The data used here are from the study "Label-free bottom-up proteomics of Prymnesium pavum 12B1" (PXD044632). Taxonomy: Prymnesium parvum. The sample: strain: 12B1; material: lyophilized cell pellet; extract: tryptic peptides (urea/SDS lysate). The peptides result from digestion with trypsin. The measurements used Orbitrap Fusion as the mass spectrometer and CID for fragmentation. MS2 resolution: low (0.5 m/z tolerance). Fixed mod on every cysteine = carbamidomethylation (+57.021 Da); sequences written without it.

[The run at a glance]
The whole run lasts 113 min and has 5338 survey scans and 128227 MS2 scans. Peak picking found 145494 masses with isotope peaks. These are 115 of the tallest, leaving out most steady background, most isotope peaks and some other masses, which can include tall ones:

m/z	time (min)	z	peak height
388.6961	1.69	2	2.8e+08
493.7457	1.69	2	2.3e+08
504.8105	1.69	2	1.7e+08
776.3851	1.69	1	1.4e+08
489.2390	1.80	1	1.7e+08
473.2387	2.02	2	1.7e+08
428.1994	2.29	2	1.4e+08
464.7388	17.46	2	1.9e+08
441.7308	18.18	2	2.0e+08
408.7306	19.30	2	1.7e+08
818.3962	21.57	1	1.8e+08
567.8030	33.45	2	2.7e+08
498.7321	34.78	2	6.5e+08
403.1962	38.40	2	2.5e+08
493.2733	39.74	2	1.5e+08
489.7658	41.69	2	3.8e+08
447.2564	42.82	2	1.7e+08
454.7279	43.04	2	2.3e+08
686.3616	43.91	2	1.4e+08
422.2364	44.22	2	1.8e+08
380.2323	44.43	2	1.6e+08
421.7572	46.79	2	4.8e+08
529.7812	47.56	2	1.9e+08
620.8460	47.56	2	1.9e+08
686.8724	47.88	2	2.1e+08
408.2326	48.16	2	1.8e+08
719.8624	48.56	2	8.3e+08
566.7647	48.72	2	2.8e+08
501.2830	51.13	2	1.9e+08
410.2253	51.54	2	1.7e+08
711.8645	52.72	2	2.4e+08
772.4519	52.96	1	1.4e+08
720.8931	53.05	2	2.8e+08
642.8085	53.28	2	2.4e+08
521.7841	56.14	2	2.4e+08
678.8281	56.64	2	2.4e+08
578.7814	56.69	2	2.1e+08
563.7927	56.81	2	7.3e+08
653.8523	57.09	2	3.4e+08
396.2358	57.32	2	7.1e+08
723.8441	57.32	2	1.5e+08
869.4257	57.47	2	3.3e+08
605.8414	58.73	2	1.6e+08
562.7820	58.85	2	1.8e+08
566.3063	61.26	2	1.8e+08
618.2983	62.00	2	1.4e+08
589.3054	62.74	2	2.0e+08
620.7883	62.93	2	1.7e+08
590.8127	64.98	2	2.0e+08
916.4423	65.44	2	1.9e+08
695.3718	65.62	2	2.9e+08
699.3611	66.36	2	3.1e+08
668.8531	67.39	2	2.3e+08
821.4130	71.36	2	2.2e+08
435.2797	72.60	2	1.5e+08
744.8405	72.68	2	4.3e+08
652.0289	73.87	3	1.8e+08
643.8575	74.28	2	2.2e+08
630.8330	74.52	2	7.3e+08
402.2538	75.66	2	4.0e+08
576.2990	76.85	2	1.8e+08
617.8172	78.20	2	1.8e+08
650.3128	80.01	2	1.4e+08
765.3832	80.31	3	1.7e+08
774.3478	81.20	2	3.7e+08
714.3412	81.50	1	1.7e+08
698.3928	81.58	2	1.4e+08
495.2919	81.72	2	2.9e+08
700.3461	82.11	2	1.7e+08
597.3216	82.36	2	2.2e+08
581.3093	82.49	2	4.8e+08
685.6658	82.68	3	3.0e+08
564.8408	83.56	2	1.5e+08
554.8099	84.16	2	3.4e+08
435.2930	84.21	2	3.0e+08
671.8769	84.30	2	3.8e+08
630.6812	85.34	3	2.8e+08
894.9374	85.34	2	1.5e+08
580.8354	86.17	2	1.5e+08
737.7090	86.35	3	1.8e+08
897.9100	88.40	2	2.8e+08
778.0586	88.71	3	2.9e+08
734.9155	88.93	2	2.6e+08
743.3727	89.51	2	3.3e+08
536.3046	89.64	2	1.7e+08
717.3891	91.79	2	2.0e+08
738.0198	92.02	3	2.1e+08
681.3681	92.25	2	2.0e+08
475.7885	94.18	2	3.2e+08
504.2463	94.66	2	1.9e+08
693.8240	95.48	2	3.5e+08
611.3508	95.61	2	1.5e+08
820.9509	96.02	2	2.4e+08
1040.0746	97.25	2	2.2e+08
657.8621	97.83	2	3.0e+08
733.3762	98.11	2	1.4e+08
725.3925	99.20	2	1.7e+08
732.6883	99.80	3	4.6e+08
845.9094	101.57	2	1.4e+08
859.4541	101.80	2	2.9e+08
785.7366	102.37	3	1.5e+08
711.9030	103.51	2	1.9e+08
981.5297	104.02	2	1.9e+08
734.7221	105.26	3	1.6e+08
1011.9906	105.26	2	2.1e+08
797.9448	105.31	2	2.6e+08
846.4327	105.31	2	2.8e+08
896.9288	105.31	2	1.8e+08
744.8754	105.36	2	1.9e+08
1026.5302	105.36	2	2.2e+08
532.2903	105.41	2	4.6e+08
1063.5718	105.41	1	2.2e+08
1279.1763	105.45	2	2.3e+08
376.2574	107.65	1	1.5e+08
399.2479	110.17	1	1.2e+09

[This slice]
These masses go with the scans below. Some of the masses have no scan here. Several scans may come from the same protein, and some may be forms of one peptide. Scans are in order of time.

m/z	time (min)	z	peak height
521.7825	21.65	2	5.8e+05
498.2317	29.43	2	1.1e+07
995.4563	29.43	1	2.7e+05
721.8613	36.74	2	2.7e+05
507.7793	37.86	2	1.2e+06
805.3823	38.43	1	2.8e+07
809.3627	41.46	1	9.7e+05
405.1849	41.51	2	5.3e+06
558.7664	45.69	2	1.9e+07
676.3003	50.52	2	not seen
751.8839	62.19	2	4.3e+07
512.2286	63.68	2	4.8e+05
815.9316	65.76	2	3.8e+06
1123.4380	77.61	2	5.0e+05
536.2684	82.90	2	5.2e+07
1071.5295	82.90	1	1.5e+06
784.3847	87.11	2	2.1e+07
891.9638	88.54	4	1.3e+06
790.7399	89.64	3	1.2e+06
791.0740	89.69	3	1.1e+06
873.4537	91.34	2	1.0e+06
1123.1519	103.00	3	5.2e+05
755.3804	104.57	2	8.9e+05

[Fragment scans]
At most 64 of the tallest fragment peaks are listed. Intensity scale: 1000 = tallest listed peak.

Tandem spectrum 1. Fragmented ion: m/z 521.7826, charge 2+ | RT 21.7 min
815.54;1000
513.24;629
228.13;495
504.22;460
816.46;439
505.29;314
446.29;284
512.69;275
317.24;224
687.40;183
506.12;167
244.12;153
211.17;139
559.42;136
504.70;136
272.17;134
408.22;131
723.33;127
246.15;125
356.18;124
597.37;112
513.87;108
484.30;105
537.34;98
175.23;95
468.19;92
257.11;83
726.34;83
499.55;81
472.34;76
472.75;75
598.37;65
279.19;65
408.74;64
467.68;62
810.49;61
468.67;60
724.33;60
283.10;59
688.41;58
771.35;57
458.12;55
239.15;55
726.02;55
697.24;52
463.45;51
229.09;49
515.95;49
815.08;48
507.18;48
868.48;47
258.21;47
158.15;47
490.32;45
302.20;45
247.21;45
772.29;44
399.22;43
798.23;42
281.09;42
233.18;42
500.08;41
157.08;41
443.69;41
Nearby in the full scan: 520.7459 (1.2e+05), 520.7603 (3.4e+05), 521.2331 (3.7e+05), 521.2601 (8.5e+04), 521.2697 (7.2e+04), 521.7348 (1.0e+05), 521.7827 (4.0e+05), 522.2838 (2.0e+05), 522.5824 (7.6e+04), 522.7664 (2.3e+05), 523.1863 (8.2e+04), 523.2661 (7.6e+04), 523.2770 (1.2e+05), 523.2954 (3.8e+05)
Plausible peptides:
- VQQQLEAAR (99%)
Annotated peaks: y_1-H2O (157.08) | y_1-NH3 (158.15) | y_1 (175.23) | b_2-NH3 (211.17) | b_2 (228.13) | y_2 (246.15) | y_3 (317.24) | b_3 (356.18) | y_7++ (408.22) | y_4 (446.29) | y_8++ (472.34) | b_4 (484.30) | p-H2O++ (513.24) | y_5 (559.42) | b_5 (597.37) | y_6 (687.40) | y_6 isotope (688.41) | b_6 (726.34) | y_7 (815.54) | y_7 isotope (816.46) | b_8 (868.48)

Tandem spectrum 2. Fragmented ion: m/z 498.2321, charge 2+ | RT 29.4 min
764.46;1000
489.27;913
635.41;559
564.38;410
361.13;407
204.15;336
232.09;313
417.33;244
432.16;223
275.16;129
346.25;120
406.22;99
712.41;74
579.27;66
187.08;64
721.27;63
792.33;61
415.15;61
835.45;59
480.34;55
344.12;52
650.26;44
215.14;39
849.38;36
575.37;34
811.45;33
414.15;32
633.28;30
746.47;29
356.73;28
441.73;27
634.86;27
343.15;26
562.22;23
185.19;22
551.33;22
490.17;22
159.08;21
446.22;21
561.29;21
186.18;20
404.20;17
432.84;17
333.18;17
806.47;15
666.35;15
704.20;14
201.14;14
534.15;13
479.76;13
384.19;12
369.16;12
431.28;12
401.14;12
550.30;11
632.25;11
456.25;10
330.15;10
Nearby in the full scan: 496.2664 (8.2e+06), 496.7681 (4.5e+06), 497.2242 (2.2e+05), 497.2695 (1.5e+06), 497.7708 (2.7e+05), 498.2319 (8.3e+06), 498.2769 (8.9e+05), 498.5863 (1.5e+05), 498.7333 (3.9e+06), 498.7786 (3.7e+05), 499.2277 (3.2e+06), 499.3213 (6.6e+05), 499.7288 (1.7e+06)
Plausible peptides:
- CAEAFAAAGK (99%)
Annotated peaks: y_2-NH3 (187.08) | y_2 (204.15) | b_2 (232.09) | y_3 (275.16) | b_3-H2O (343.15) | b_3-NH3 (344.12) | y_4 (346.25) | b_3 (361.13) | b_4-H2O (414.15) | b_4-NH3 (415.15) | y_5 (417.33) | b_4 (432.16) | p-H2O++ (489.27) | b_5-H2O (561.29) | y_6 (564.38) | b_5 (579.27) | y_7 (635.41) | b_6 (650.26) | b_7 (721.27) | y_8-H2O (746.47) | y_8 (764.46) | b_8 (792.33) | y_9 (835.45) | b_9 (849.38)

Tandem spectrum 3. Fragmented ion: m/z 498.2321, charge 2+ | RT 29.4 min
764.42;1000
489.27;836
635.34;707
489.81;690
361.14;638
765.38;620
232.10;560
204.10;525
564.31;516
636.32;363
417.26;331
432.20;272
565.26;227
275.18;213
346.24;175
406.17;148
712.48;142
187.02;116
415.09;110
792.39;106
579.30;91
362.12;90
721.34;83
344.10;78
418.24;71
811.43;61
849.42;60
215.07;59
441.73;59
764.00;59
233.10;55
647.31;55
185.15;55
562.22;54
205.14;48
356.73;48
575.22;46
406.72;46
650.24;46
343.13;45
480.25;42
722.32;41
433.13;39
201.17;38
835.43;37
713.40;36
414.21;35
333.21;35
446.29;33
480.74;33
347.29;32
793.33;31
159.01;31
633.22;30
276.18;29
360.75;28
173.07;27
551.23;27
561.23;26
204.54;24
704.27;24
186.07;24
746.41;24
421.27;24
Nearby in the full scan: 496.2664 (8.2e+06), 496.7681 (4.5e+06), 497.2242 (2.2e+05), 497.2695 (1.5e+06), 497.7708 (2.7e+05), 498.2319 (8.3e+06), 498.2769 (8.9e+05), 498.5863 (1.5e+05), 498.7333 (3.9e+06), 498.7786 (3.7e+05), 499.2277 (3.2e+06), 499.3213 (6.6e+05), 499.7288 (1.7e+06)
Same precursor as scan 2 and at about the same time. Shared peaks include scan 2's b_9, y_3, y_4, y_5, y_6, y_7, y_8 and y_9.
Plausible peptides:
- CAEAFAAAGK (99%)
Annotated peaks: a_2 or y_2 (204.10) | b_2 (232.10) | y_3 (275.18) | a_3 (333.21) | b_3-H2O (343.13) | y_4 (346.24) | b_3 (361.14) | b_3 isotope (362.12) | b_4-H2O (414.21) | y_5 (417.26) | b_4 (432.20) | b_4 isotope (433.13) | p-H2O++ (489.27) | a_5 (551.23) | b_5-H2O (561.23) | y_6 (564.31) | y_6 isotope (565.26) | b_5 (579.30) | y_7 (635.34) | y_7 isotope (636.32) | b_6 (650.24) | b_7 (721.34) | b_7 isotope (722.32) | y_8-H2O (746.41) | y_8 (764.42) | y_8 isotope (765.38) | b_8 (792.39) | b_8 isotope (793.33) | y_9 (835.43) | b_9 (849.42)

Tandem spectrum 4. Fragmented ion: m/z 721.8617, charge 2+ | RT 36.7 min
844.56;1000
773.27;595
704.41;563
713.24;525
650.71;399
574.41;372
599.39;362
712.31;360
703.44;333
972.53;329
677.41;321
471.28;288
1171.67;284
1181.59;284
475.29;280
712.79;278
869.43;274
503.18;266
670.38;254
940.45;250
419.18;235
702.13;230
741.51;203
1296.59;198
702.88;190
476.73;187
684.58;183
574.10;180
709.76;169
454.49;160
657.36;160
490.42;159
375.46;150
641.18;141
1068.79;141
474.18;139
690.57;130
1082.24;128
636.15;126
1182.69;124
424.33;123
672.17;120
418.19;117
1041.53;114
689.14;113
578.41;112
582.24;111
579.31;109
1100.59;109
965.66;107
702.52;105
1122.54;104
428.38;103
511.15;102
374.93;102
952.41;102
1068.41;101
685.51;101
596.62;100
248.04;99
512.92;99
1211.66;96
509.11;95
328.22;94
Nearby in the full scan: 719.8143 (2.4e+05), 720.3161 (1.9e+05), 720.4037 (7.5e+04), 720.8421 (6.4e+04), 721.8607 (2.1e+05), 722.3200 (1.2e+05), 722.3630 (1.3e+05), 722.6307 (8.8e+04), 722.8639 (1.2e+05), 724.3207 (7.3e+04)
Plausible peptides:
- AAEAQQAAQAQLDK (99%)
Annotated peaks: y_3 (375.46) | b_5 (471.28) | y_4 (503.18) | y_5 (574.41) | b_6-NH3 (582.24) | b_6 (599.39) | y_12++ (650.71) | b_7 (670.38) | y_6 (702.52) | p-H2O++ (713.24) | b_8 (741.51) | y_7 (773.27) | y_8 (844.56) | b_9 (869.43) | b_10 (940.45) | y_9 (972.53) | b_11 (1068.41) | y_10 (1100.59) | y_11 (1171.67) | b_12 (1181.59) | b_12 isotope (1182.69) | b_13 (1296.59)

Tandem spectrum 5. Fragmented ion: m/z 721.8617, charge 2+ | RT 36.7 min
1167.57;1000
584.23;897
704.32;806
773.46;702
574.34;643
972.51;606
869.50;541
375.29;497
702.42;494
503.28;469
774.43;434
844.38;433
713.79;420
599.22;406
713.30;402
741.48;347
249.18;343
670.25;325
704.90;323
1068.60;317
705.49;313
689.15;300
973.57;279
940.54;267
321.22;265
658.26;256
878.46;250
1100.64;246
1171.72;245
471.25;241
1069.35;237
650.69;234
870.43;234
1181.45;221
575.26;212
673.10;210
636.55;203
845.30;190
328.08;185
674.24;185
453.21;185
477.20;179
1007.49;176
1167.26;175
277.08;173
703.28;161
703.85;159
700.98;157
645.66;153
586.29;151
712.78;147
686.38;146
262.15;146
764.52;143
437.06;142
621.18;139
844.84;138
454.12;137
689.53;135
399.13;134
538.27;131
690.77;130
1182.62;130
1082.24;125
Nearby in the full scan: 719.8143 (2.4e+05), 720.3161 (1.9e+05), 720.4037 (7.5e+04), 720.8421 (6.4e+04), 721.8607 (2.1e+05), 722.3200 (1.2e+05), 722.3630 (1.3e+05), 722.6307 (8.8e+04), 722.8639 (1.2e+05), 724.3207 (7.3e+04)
Same precursor as scan 4 and at about the same time. Shared peaks include scan 4's y_4, y_5, y_6, y_7, y_8, y_9, y_10 and y_11.
Plausible peptides:
- AAEAQQAAQAQLDK (99%)
Annotated peaks: y_2 (262.15) | y_3 (375.29) | b_5-H2O (453.21) | b_5 (471.25) | y_4 (503.28) | y_5 (574.34) | y_5 isotope (575.26) | y_11++ (586.29) | b_6 (599.22) | b_7 (670.25) | y_13++ (686.38) | y_6 (702.42) | y_6 isotope (703.28) | p-H2O++ (713.30) | p-NH3++ (713.79) | b_8 (741.48) | y_7 (773.46) | y_7 isotope (774.43) | y_8 (844.38) | b_9 (869.50) | b_9 isotope (870.43) | b_10 (940.54) | y_9 (972.51) | y_9 isotope (973.57) | b_11 (1068.60) | y_10 (1100.64) | y_11 (1171.72) | b_12 (1181.45) | b_12 isotope (1182.62)

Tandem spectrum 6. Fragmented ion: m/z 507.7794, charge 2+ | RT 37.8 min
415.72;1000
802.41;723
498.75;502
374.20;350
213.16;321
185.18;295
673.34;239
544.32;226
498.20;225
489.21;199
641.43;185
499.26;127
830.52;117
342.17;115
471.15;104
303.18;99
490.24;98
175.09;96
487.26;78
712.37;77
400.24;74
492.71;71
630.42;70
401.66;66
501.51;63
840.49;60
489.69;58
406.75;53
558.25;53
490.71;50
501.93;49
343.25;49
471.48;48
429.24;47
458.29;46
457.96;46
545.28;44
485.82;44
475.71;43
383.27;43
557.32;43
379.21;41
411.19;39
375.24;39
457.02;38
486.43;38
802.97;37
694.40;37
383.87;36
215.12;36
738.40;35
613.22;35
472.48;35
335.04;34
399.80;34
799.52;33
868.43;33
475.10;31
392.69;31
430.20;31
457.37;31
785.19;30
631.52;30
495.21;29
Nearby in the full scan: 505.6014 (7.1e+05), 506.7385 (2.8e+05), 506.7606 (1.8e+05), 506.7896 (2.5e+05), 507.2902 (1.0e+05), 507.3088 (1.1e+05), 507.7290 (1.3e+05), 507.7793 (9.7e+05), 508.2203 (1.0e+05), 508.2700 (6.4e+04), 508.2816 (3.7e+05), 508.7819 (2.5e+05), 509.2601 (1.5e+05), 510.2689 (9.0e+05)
Plausible peptides:
- VLEEGIAQR (99%)
Annotated peaks: y_1 (175.09) | a_2 (185.18) | b_2 (213.16) | y_2 (303.18) | b_3 (342.17) | y_3 (374.20) | y_3 isotope (375.24) | b_4 (471.15) | y_4 (487.26) | p-H2O++ (498.75) | y_5 (544.32) | y_5 isotope (545.28) | b_6 (641.43) | y_6 (673.34) | b_7-H2O (694.40) | b_7 (712.37) | y_7 (802.41) | b_8 (840.49)

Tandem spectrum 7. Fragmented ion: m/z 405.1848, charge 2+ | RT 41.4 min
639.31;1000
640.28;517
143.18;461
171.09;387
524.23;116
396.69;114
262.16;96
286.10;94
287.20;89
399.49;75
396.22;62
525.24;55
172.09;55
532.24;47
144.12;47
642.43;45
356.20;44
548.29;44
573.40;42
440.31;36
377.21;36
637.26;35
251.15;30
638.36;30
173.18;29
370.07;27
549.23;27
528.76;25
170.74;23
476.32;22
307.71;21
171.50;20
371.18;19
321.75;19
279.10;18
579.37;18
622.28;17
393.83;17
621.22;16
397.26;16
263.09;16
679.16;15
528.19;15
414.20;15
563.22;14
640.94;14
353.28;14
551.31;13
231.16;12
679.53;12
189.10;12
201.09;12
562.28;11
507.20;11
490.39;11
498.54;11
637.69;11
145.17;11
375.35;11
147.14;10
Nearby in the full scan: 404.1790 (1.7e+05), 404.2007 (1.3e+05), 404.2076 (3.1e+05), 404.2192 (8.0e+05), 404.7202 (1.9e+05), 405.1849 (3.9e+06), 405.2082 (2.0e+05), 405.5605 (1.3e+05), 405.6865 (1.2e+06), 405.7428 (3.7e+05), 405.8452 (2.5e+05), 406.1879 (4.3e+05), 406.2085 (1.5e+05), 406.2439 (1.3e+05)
Plausible peptides:
- GIDFDDK (99%)
Annotated peaks: a_2 (143.18) | b_2 (171.09) | y_2 (262.16) | b_3 (286.10) | y_3 (377.21) | p-H2O++ (396.22) | y_4 (524.23) | b_5 (548.29) | y_5 (639.31) | y_5 isotope (640.28)

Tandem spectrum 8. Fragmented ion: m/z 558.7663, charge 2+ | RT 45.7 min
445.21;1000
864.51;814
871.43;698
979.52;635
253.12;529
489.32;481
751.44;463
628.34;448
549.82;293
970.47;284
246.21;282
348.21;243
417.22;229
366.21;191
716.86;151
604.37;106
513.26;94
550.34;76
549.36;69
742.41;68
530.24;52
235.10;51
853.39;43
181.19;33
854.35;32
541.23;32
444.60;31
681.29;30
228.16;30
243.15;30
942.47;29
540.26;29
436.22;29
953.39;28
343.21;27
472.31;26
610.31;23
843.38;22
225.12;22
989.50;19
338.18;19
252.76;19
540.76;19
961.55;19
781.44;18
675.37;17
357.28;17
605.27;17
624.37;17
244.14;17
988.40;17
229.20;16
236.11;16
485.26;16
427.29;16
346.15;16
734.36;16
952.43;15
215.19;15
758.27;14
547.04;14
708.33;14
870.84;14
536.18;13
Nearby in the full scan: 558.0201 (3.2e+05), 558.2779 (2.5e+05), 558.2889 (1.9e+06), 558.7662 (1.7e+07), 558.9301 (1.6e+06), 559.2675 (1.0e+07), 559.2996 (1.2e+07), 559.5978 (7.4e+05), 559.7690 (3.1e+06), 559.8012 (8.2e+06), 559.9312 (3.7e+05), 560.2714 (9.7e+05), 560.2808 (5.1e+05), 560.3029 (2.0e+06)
Plausible peptides:
- HDIFDNEVK (99%)
Annotated peaks: a_2 (225.12) | y_2-H2O (228.16) | b_2-H2O (235.10) | y_2 (246.21) | b_2 (253.12) | b_3-H2O (348.21) | b_3 (366.21) | b_7++ (436.22) | y_4-NH3 (472.31) | y_4 (489.32) | b_4 (513.26) | p-H2O++ (549.82) | y_5 (604.37) | y_5 isotope (605.27) | b_5-H2O (610.31) | b_5 (628.34) | b_6 (742.41) | y_6 (751.44) | a_7 (843.38) | b_7-H2O (853.39) | y_7 (864.51) | b_7 (871.43) | a_8 (942.47) | b_8-NH3 (953.39) | b_8 (970.47) | y_8 (979.52)

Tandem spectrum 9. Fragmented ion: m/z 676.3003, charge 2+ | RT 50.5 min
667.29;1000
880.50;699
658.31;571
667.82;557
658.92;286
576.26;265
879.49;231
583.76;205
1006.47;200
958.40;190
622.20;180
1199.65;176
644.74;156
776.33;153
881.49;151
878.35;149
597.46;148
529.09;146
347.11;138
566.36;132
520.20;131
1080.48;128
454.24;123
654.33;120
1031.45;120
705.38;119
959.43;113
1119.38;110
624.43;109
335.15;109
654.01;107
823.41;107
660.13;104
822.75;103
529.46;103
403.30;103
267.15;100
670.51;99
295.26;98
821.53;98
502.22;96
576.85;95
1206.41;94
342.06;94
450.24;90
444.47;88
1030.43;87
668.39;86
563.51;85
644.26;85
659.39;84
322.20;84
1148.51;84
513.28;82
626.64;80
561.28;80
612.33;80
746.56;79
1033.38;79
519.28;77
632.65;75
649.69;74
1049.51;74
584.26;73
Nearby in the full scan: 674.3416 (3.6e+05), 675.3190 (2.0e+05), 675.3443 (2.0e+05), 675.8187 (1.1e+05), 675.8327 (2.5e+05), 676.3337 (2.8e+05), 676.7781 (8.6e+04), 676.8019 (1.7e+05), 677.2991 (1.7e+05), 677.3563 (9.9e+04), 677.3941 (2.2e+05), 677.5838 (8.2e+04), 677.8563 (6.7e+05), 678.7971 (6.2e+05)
Plausible peptides:
- MYVHEEMIDGK (99%)
Annotated peaks: a_2 (267.15) | b_2 (295.26) | b_4-H2O (513.28) | y_9++ (529.46) | p-H2O++ (667.29) | y_7 (821.53) | y_8 (958.40) | y_8 isotope (959.43) | b_8 (1033.38) | b_9 (1148.51)

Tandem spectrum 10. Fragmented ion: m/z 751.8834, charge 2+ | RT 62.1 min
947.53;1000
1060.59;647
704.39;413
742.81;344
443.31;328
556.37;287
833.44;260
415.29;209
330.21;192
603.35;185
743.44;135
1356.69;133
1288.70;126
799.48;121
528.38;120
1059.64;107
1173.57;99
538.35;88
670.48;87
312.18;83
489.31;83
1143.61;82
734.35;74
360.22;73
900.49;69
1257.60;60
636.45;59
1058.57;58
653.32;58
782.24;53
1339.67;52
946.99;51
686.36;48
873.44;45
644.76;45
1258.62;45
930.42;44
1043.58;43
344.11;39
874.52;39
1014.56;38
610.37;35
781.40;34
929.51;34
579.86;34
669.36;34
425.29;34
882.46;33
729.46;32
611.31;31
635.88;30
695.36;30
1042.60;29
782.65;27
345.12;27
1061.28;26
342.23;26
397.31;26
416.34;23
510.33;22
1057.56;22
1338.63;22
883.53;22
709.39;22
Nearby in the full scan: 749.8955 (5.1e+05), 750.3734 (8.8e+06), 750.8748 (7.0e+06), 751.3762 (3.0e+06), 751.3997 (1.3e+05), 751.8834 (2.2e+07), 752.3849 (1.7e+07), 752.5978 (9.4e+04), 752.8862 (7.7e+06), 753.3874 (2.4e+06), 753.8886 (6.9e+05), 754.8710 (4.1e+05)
Plausible peptides:
- LTDIINETNENVK (99%)
Annotated peaks: b_3-H2O (312.18) | b_3 (330.21) | y_3-H2O (342.23) | y_3 (360.22) | a_4 (415.29) | b_4-H2O (425.29) | b_4 (443.31) | y_4 (489.31) | a_5 (528.38) | b_5-H2O (538.35) | b_5 (556.37) | y_5 (603.35) | b_6-NH3 (653.32) | b_6 (670.48) | y_12++ (695.36) | y_6 (704.39) | p-H2O++ (742.81) | b_7-H2O (781.40) | b_7 (799.48) | y_7 (833.44) | b_8-H2O (882.46) | b_8 (900.49) | y_8-H2O (929.51) | y_8-NH3 (930.42) | y_8 (947.53) | b_9 (1014.56) | y_9-H2O (1042.60) | y_9-NH3 (1043.58) | y_9 (1060.59) | b_10 (1143.61) | y_10 (1173.57) | b_11 (1257.60) | b_11 isotope (1258.62) | y_11 (1288.70) | b_12-H2O (1338.63) | b_12-NH3 (1339.67) | b_12 (1356.69)

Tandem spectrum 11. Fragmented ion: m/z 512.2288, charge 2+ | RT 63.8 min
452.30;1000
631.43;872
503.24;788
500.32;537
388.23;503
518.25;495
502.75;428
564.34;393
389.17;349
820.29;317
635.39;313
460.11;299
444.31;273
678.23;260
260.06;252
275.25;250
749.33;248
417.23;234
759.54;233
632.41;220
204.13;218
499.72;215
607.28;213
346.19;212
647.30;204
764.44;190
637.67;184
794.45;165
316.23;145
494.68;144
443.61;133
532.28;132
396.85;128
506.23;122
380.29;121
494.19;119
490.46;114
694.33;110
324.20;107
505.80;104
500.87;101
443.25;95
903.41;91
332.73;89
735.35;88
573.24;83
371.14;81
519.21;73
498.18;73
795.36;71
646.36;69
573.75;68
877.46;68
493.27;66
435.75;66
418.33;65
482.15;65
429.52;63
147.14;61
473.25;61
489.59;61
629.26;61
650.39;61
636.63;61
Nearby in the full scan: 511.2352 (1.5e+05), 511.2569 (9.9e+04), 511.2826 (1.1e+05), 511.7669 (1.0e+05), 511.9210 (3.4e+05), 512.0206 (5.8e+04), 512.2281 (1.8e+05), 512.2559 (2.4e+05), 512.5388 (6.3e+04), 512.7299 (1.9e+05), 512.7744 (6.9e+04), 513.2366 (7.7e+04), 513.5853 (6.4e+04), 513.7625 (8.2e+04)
Relative to scan 2, this peptide measures about 27.99 Da heavier. Shared peaks include scan 2's y_2, y_3, y_4, y_5, y_6, y_7 and y_8. Shifted by that mass: that scan's b_2 to 260.06, b_4 to 460.11, b_5 to 607.28, b_6 to 678.23, b_7 to 749.33.
Plausible peptides:
- (fo)-CAEAFAAAGK (85%)
- something else (15%)
Annotated peaks: y_1 (147.14) | y_2 (204.13) | b_2 (260.06) | y_3 (275.25) | y_4 (346.19) | b_3-H2O (371.14) | y_5 (417.23) | b_4 (460.11) | p-H2O++ (503.24) | y_6 (564.34) | b_5 (607.28) | y_7 (635.39) | b_6 (678.23) | b_7 (749.33) | y_8 (764.44) | b_8 (820.29) | b_9 (877.46)

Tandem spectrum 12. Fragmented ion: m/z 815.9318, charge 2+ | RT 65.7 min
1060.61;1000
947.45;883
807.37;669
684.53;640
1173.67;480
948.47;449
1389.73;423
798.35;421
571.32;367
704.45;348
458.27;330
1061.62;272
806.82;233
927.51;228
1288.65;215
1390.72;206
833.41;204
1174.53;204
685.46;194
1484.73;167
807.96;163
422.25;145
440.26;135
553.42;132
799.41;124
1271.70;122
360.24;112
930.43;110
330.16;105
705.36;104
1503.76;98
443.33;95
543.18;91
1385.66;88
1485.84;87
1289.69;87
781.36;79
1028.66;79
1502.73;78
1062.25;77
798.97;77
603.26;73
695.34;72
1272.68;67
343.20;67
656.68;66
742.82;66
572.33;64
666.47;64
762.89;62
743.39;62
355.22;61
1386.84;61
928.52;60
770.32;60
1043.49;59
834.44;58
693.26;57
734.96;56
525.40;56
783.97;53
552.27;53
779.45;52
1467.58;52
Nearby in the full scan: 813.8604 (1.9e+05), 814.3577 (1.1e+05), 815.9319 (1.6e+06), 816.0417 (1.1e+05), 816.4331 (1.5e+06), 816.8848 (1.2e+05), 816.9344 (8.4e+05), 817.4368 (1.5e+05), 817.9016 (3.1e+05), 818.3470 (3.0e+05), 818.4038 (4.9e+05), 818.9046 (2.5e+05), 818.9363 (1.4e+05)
Compared with scan 10, this peptide measures about 128.10 Da heavier. The peaks in common include scan 10's y_5, y_6, y_7, y_8, y_9, y_10, y_11 and y_12++. Shifted by that mass: scan 10's b_3 to 458.27 (b_4 here), b_4 to 571.32 (b_5 here), b_5 to 684.53 (b_6 here), b_6 to 798.35 (b_7 here), b_7 to 927.51 (b_8 here).
Plausible peptides:
- KLTDIINETNENVK (99%)
Annotated peaks: y_3 (360.24) | b_4-H2O (440.26) | b_4 (458.27) | b_5-H2O (553.42) | b_5 (571.32) | b_5 isotope (572.33) | y_5 (603.26) | b_6-H2O (666.47) | b_6 (684.53) | b_6 isotope (685.46) | y_12++ (695.34) | y_6 (704.45) | y_6 isotope (705.36) | b_7-NH3 (781.36) | b_7 (798.35) | p-H2O++ (807.37) | y_7 (833.41) | y_7 isotope (834.44) | b_8 (927.51) | b_8 isotope (928.52) | y_8-NH3 (930.43) | y_8 (947.45) | y_8 isotope (948.47) | b_9 (1028.66) | y_9-NH3 (1043.49) | y_9 (1060.61) | y_9 isotope (1061.62) | y_10 (1173.67) | y_10 isotope (1174.53) | b_11 (1271.70) | b_11 isotope (1272.68) | y_11 (1288.65) | y_11 isotope (1289.69) | b_12 (1385.66) | b_12 isotope (1386.84) | y_12 (1389.73) | y_12 isotope (1390.72) | b_13 (1484.73) | b_13 isotope (1485.84) | y_13 (1502.73)

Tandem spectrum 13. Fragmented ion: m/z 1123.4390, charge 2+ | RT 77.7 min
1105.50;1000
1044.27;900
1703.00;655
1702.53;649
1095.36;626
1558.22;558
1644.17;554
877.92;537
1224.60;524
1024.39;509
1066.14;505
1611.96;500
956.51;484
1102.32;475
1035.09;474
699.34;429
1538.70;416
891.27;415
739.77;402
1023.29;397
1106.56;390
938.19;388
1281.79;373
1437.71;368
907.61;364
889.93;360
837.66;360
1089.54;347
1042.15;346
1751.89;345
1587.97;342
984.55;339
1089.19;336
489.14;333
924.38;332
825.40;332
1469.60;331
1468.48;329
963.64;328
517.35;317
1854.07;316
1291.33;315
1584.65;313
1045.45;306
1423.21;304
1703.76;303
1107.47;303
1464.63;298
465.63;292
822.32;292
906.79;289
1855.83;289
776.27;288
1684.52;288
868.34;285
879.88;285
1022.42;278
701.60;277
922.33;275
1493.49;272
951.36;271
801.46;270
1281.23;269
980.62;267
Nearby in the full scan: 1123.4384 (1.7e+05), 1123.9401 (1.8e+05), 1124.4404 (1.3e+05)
Plausible peptides:
- VDTIDYADEEEEEEGKDEM (90%)
Annotated peaks: b_9 (1022.42) | y_9 (1095.36) | y_10 (1224.60) | y_12 (1468.48) | y_12 isotope (1469.60) | b_13 (1538.70) | y_14 (1703.00)

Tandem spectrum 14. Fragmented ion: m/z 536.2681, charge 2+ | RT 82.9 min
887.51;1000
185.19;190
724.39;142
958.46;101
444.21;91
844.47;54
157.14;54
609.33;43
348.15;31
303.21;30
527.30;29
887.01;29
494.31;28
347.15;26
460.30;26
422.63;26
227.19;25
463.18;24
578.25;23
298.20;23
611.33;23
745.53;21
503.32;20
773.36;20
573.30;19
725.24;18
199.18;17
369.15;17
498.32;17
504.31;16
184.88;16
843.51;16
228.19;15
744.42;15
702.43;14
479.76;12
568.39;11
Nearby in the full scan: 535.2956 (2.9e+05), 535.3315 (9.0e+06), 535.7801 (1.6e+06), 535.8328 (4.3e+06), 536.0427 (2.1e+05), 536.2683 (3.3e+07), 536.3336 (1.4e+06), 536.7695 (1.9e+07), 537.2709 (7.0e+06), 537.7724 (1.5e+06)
Plausible peptides:
- LAYDDFSLK (99%)
Annotated peaks: a_2 (157.14) | b_2 (185.19) | y_3 (347.15) | b_3 (348.15) | y_7++ (444.21) | b_4 (463.18) | y_4 (494.31) | p-H2O++ (527.30) | b_5 (578.25) | y_5 (609.33) | y_6 (724.39) | y_7 (887.51) | y_8 (958.46)

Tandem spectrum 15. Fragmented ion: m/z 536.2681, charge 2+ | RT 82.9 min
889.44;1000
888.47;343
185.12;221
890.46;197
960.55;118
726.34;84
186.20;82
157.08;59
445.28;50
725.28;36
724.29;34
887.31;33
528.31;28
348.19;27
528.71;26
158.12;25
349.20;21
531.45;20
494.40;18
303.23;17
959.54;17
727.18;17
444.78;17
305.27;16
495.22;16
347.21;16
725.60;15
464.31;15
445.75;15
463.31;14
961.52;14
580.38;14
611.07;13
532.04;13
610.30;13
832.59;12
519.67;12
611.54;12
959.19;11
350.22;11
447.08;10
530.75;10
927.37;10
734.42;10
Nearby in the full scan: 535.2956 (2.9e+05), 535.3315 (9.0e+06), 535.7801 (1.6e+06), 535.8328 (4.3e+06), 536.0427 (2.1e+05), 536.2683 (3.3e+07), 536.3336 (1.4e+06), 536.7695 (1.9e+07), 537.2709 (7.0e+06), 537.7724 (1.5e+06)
The same precursor as scan 14 and at about the same time. Recurring here: scan 14's b_2, b_3, y_6 and y_7.
Plausible peptides:
- LAYDDFSLK (90%)
Annotated peaks: a_2 (157.08) | b_2 (185.12) | b_3 (348.19) | b_4-H2O (445.28) | y_6 (724.29) | b_6 (725.28) | y_7 (887.31)

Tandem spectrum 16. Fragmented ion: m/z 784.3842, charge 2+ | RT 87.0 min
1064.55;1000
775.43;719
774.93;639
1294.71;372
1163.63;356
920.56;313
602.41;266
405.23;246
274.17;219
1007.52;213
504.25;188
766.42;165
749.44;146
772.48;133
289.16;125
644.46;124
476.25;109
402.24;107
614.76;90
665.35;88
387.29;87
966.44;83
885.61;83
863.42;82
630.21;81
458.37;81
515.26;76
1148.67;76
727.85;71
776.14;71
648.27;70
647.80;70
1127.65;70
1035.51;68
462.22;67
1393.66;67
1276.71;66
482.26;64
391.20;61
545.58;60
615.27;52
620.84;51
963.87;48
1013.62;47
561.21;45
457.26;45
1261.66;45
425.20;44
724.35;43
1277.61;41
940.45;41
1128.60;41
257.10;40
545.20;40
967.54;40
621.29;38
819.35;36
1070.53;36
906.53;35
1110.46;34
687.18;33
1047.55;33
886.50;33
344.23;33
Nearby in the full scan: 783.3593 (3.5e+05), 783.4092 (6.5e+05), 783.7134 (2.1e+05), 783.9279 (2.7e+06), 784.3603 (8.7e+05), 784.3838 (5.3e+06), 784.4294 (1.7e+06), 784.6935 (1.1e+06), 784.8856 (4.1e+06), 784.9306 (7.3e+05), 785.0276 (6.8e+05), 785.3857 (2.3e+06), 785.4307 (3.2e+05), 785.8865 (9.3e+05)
Plausible peptides:
- ICMVGSGNFGSALVR (99%)
Annotated peaks: b_2 or y_2 (274.17) | y_3 (387.29) | b_3 (405.23) | y_4 (458.37) | a_4 (476.25) | b_4 (504.25) | b_5 (561.21) | y_6 (602.41) | b_6-H2O (630.21) | b_6 (648.27) | y_14++ (727.85) | y_7 (749.44) | p-H2O++ (775.43) | b_8 (819.35) | y_8 (863.42) | y_9 (920.56) | b_9 (966.44) | b_9 isotope (967.54) | y_10 (1007.52) | y_11-NH3 (1047.55) | y_11 (1064.55) | b_11 (1110.46) | y_12 (1163.63) | y_13 (1294.71) | b_14 (1393.66)

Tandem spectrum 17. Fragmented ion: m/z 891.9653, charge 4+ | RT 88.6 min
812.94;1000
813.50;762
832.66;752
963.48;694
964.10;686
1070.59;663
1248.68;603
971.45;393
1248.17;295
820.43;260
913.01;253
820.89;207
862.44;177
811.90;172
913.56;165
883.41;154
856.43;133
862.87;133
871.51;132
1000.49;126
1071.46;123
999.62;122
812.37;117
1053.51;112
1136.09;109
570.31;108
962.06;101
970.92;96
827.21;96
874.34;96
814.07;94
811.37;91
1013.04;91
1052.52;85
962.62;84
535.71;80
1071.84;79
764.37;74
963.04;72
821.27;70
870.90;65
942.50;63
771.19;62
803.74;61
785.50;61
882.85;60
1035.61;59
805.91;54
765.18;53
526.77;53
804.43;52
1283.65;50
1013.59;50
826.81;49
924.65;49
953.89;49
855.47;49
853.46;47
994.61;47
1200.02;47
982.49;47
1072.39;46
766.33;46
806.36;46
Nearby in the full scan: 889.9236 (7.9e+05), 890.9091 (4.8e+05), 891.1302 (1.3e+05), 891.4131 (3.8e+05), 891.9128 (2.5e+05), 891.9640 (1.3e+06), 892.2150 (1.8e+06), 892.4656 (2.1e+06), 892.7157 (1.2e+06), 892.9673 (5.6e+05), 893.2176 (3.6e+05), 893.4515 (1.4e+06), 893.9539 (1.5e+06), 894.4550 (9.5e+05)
Plausible peptides: no peptide assigned

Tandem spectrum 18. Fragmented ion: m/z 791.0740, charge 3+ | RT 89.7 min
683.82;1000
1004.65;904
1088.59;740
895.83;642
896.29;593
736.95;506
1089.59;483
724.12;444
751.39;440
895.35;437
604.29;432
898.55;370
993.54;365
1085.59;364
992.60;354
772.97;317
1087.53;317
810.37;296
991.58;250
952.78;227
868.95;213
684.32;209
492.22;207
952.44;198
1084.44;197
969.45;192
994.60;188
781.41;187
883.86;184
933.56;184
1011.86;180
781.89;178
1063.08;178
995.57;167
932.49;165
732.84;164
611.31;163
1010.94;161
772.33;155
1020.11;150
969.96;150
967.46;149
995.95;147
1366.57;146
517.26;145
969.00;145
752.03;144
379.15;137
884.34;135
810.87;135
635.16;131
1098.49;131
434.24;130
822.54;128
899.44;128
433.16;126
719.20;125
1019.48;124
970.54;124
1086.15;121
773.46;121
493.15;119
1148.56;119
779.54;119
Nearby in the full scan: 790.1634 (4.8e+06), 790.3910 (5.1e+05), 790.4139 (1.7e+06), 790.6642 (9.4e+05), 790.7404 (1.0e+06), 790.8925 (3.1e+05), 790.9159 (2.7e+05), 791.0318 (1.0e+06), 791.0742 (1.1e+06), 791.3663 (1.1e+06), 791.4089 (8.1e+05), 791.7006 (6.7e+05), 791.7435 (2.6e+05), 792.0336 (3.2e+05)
Plausible peptides:
- SLPLRPAPTAPGGADAFFSEAAAR selected as M+1 (99%)
Annotated peaks: y_5 (517.26) | y_6 (604.29) | y_13++ or b_14-H2O++ (635.16) | y_14++ (683.82) | y_22+++ (724.12) | b_16++ (736.95) | y_7 (751.39) | b_17++ (810.37) | b_18++ (883.86) | y_8 (898.55) | y_8 isotope (899.44) | b_9 (933.56) | y_9-NH3 (952.44) | y_9 (969.45) | b_10 (1004.65) | b_22++ (1063.08) | y_10 (1084.44) | y_22++ (1085.59) | b_23++ (1098.49) | y_14 (1366.57)

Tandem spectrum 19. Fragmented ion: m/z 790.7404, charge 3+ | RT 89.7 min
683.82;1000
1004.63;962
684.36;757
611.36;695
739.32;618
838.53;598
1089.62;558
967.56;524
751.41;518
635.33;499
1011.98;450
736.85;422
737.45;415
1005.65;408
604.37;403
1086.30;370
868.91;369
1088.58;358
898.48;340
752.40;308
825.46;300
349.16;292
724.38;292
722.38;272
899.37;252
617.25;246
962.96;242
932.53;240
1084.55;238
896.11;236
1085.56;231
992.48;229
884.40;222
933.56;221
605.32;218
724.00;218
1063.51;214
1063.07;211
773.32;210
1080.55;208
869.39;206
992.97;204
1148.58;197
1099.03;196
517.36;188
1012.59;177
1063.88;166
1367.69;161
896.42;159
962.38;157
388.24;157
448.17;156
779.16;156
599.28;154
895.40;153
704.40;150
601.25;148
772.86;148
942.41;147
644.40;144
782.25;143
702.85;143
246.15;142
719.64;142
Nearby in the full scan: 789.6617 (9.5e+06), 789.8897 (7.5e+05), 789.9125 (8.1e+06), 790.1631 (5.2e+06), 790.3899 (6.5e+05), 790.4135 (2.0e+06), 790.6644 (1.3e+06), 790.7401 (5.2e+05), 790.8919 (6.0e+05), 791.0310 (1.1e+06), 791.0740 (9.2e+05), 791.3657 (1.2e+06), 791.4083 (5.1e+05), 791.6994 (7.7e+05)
Plausible peptides:
- SLPLRPAPTAPGGADAFFSEAAAR (99%)
Annotated peaks: y_2 (246.15) | y_4 (388.24) | y_5 (517.36) | y_6 (604.37) | y_13++ (635.33) | y_14++ (683.82) | y_15++ (719.64) | y_22+++ (724.38) | b_16++ (736.85) | y_7 (751.41) | y_7 isotope (752.40) | b_18++ (884.40) | y_8 (898.48) | y_8 isotope (899.37) | b_20++ (992.48) | b_10 (1004.63) | b_10 isotope (1005.65) | b_22++ (1063.51) | y_10 (1084.55) | b_23-H2O++ (1089.62) | b_23++ (1099.03)

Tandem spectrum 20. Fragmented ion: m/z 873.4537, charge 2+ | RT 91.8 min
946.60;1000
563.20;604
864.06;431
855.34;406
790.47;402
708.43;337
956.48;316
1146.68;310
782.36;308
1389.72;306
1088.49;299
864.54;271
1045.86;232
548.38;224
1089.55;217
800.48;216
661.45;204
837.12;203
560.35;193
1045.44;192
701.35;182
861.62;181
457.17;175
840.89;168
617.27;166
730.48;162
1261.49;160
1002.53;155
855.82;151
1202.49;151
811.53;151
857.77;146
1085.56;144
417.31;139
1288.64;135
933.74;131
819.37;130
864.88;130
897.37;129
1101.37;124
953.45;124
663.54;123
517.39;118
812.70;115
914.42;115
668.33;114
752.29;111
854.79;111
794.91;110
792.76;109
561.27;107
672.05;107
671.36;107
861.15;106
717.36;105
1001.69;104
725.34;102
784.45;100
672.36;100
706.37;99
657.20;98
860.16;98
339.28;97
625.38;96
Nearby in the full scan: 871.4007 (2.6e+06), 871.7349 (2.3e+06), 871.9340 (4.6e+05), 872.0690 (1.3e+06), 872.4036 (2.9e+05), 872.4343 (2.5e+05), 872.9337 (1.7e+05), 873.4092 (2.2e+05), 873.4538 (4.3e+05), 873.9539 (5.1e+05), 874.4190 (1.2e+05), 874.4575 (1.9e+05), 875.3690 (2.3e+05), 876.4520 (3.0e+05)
Plausible peptides:
- VGTVQDTVGVELCGALK (99%)
Annotated peaks: b_4-H2O (339.28) | y_5 (548.38) | y_6 (661.45) | b_7 (701.35) | y_7 (790.47) | b_8 (800.48) | p-H2O++ (864.06) | y_9 (946.60) | b_10 (956.48) | b_11 (1085.56) | y_11 (1146.68) | y_13 (1389.72)

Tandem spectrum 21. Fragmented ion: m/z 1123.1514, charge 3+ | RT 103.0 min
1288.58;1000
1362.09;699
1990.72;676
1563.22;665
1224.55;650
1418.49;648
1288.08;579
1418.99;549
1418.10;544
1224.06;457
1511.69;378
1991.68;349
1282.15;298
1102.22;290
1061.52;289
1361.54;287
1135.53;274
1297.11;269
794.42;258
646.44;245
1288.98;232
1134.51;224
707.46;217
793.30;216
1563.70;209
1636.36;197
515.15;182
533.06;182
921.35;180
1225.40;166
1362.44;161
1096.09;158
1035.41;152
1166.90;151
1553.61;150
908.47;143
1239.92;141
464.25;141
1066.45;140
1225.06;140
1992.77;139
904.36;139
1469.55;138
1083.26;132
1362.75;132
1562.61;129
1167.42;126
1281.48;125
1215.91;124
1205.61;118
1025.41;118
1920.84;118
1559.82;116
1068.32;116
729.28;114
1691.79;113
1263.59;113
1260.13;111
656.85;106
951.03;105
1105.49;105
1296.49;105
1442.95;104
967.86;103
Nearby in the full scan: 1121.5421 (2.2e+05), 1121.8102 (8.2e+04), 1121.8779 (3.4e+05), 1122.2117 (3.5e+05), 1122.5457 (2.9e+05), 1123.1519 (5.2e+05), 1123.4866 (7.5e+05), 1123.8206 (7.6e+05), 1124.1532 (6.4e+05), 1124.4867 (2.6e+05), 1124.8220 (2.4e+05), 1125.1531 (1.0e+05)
Plausible peptides:
- ADCSVLM(ox)GANVANDMASDAFCETTIGYKDPK (90%)
Annotated peaks: b_5-H2O (515.15) | b_5 (533.06) | b_6 (646.44) | y_6 (707.46) | b_7 (793.30) | y_25+++ (908.47) | b_9 or y_8 (921.35) | y_17++ (967.86) | y_18++ (1025.41) | b_10 (1035.41) | y_29+++ (1061.52) | b_11 (1134.51) | y_21++ (1166.90) | b_12 (1205.61) | y_22++ or b_23++ (1224.06) | y_24++ (1288.08) | y_25++ (1362.09) | y_26++ (1418.49) | b_29++ (1562.61)

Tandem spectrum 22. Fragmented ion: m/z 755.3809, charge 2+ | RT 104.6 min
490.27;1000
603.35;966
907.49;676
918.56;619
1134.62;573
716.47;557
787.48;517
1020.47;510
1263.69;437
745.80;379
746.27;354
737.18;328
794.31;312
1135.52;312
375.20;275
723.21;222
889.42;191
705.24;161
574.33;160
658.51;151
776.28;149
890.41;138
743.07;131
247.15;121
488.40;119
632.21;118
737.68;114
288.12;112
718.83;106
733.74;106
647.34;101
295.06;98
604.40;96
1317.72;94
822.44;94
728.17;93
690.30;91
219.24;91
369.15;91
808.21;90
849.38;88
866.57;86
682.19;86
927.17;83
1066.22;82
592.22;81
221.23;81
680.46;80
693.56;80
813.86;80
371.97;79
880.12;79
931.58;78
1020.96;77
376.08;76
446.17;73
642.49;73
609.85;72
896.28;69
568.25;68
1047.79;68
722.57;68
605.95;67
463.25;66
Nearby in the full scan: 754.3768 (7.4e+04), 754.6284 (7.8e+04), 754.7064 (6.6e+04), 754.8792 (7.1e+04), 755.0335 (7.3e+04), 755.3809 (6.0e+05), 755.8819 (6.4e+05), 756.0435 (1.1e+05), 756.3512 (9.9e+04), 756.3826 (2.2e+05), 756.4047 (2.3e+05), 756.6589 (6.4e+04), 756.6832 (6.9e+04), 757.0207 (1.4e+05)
Plausible peptides:
- FVESEMALIDSIR (99%)
Annotated peaks: a_2 (219.24) | b_2 (247.15) | y_2 (288.12) | y_3 (375.20) | b_4-NH3 (446.17) | b_4 (463.25) | y_4 (490.27) | b_5-H2O (574.33) | b_5 (592.22) | y_5 (603.35) | y_5 isotope (604.40) | y_12++ (682.19) | b_6-H2O (705.24) | y_6 (716.47) | b_6 (723.21) | p-H2O++ (746.27) | b_7-H2O (776.28) | y_7 (787.48) | b_7 (794.31) | b_8-H2O (889.42) | b_8-H2O isotope (890.41) | b_8 (907.49) | y_8 (918.56) | b_9 (1020.47) | y_10 (1134.62) | y_11 (1263.69) | b_12-H2O (1317.72)

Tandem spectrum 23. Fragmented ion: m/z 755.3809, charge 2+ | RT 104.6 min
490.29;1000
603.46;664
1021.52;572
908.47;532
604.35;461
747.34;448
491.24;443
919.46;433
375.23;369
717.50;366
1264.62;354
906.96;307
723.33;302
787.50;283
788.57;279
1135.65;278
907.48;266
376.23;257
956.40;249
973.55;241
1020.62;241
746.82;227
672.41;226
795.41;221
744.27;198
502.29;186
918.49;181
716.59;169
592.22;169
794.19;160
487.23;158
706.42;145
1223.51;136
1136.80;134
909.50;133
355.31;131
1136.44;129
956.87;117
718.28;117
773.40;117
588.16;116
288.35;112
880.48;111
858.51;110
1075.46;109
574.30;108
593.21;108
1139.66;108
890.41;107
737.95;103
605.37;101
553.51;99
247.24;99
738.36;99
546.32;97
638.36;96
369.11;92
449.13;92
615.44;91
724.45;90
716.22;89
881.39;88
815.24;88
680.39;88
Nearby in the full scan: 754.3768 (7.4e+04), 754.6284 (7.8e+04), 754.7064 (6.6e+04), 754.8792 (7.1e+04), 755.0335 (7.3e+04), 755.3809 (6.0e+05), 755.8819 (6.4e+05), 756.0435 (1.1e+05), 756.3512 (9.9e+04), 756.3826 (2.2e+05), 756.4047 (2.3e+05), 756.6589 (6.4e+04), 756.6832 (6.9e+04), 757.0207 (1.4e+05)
The same precursor as scan 22 and at about the same time. The peaks in common include that scan's b_9, y_2, y_3, y_4, y_5, y_6, y_7 and y_8.
Plausible peptides:
- FVESEMALIDSIR (99%)
Annotated peaks: b_2 (247.24) | y_2 (288.35) | y_3 (375.23) | b_3 (376.23) | y_4 (490.29) | y_4 isotope (491.24) | b_5-H2O (574.30) | b_5 (592.22) | y_5 (603.46) | y_6 (716.59) | b_6 (723.33) | b_6 isotope (724.45) | p-NH3++ (747.34) | y_7 (787.50) | b_8 (907.48) | y_8 (918.49) | b_9 (1020.62) | b_10 (1135.65)

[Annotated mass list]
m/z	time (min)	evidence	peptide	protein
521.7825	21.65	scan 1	VQQQLEAAR	GRIP domain-containing protein (A0AB34IFH3)
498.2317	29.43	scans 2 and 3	CAEAFAAAGK	Glycerol-3-phosphate dehydrogenase [NAD(+)] (A0AB34J407)
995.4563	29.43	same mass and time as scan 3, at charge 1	CAEAFAAAGK	Glycerol-3-phosphate dehydrogenase [NAD(+)] (A0AB34J407)
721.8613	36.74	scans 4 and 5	AAEAQQAAQAQLDK	GRIP domain-containing protein (A0AB34IFH3)
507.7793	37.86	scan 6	VLEEGIAQR	Enoyl-CoA hydratase (A0AB34K1H6)
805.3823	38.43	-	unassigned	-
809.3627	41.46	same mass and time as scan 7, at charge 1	GIDFDDK	Glycerol-3-phosphate dehydrogenase [NAD(+)] (A0AB34J407)
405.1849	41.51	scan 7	GIDFDDK	Glycerol-3-phosphate dehydrogenase [NAD(+)] (A0AB34J407)
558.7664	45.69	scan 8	HDIFDNEVK	Glycerol-3-phosphate dehydrogenase [NAD(+)] (A0AB34J407)
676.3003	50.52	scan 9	MYVHEEMIDGK	Glycerol-3-phosphate dehydrogenase [NAD(+)] (A0AB34J407)
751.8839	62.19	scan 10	LTDIINETNENVK	Glycerol-3-phosphate dehydrogenase [NAD(+)] (A0AB34J407)
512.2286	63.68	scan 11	(fo)-CAEAFAAAGK	Glycerol-3-phosphate dehydrogenase [NAD(+)] (A0AB34J407)
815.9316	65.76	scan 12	KLTDIINETNENVK	Glycerol-3-phosphate dehydrogenase [NAD(+)] (A0AB34J407)
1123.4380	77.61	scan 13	VDTIDYADEEEEEEGKDEM	Uncharacterized protein (A0AB34JEQ0)
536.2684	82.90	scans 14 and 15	LAYDDFSLK	Glycerol-3-phosphate dehydrogenase [NAD(+)] (A0AB34J407)
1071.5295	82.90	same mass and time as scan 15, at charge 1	LAYDDFSLK	Glycerol-3-phosphate dehydrogenase [NAD(+)] (A0AB34J407)
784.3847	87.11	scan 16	ICMVGSGNFGSALVR	Glycerol-3-phosphate dehydrogenase [NAD(+)] (A0AB34J407)
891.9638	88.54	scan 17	unassigned	-
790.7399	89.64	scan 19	SLPLRPAPTAPGGADAFFSEAAAR	Enoyl-CoA hydratase (A0AB34K1H6)
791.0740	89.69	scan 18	SLPLRPAPTAPGGADAFFSEAAAR selected as M+1	Enoyl-CoA hydratase (A0AB34K1H6)
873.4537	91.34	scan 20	VGTVQDTVGVELCGALK	Glycerol-3-phosphate dehydrogenase [NAD(+)] (A0AB34J407)
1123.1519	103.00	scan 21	ADCSVLM(ox)GANVANDMASDAFCETTIGYKDPK	Glycerol-3-phosphate dehydrogenase [NAD(+)] (A0AB34J407)
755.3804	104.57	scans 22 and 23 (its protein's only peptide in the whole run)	FVESEMALIDSIR	C2 domain-containing protein (A0AB34K7P3) (rests on one peptide)

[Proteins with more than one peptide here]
- Scans 1, 4 and 5: 2 peptides of GRIP domain-containing protein (AB1Y20_013813, A0AB34IFH3). These scans cover residues 15-28 and 1171-1179 of its 1551 residues.
- Scans 2, 3, 7, 8, 9, 10, 11, 12, 14, 15, 16, 20 and 21: 10 peptides of Glycerol-3-phosphate dehydrogenase [NAD(+)] (AB1Y20_005393, A0AB34J407). These scans cover residues 25-39, 48-81, 140-146, 161-191, 198-223 and 293-302 of its 365 residues.
- Scans 6, 18 and 19: 2 peptides of Enoyl-CoA hydratase (AB1Y20_015677, A0AB34K1H6). These scans cover residues 204-227 and 664-672 of its 744 residues.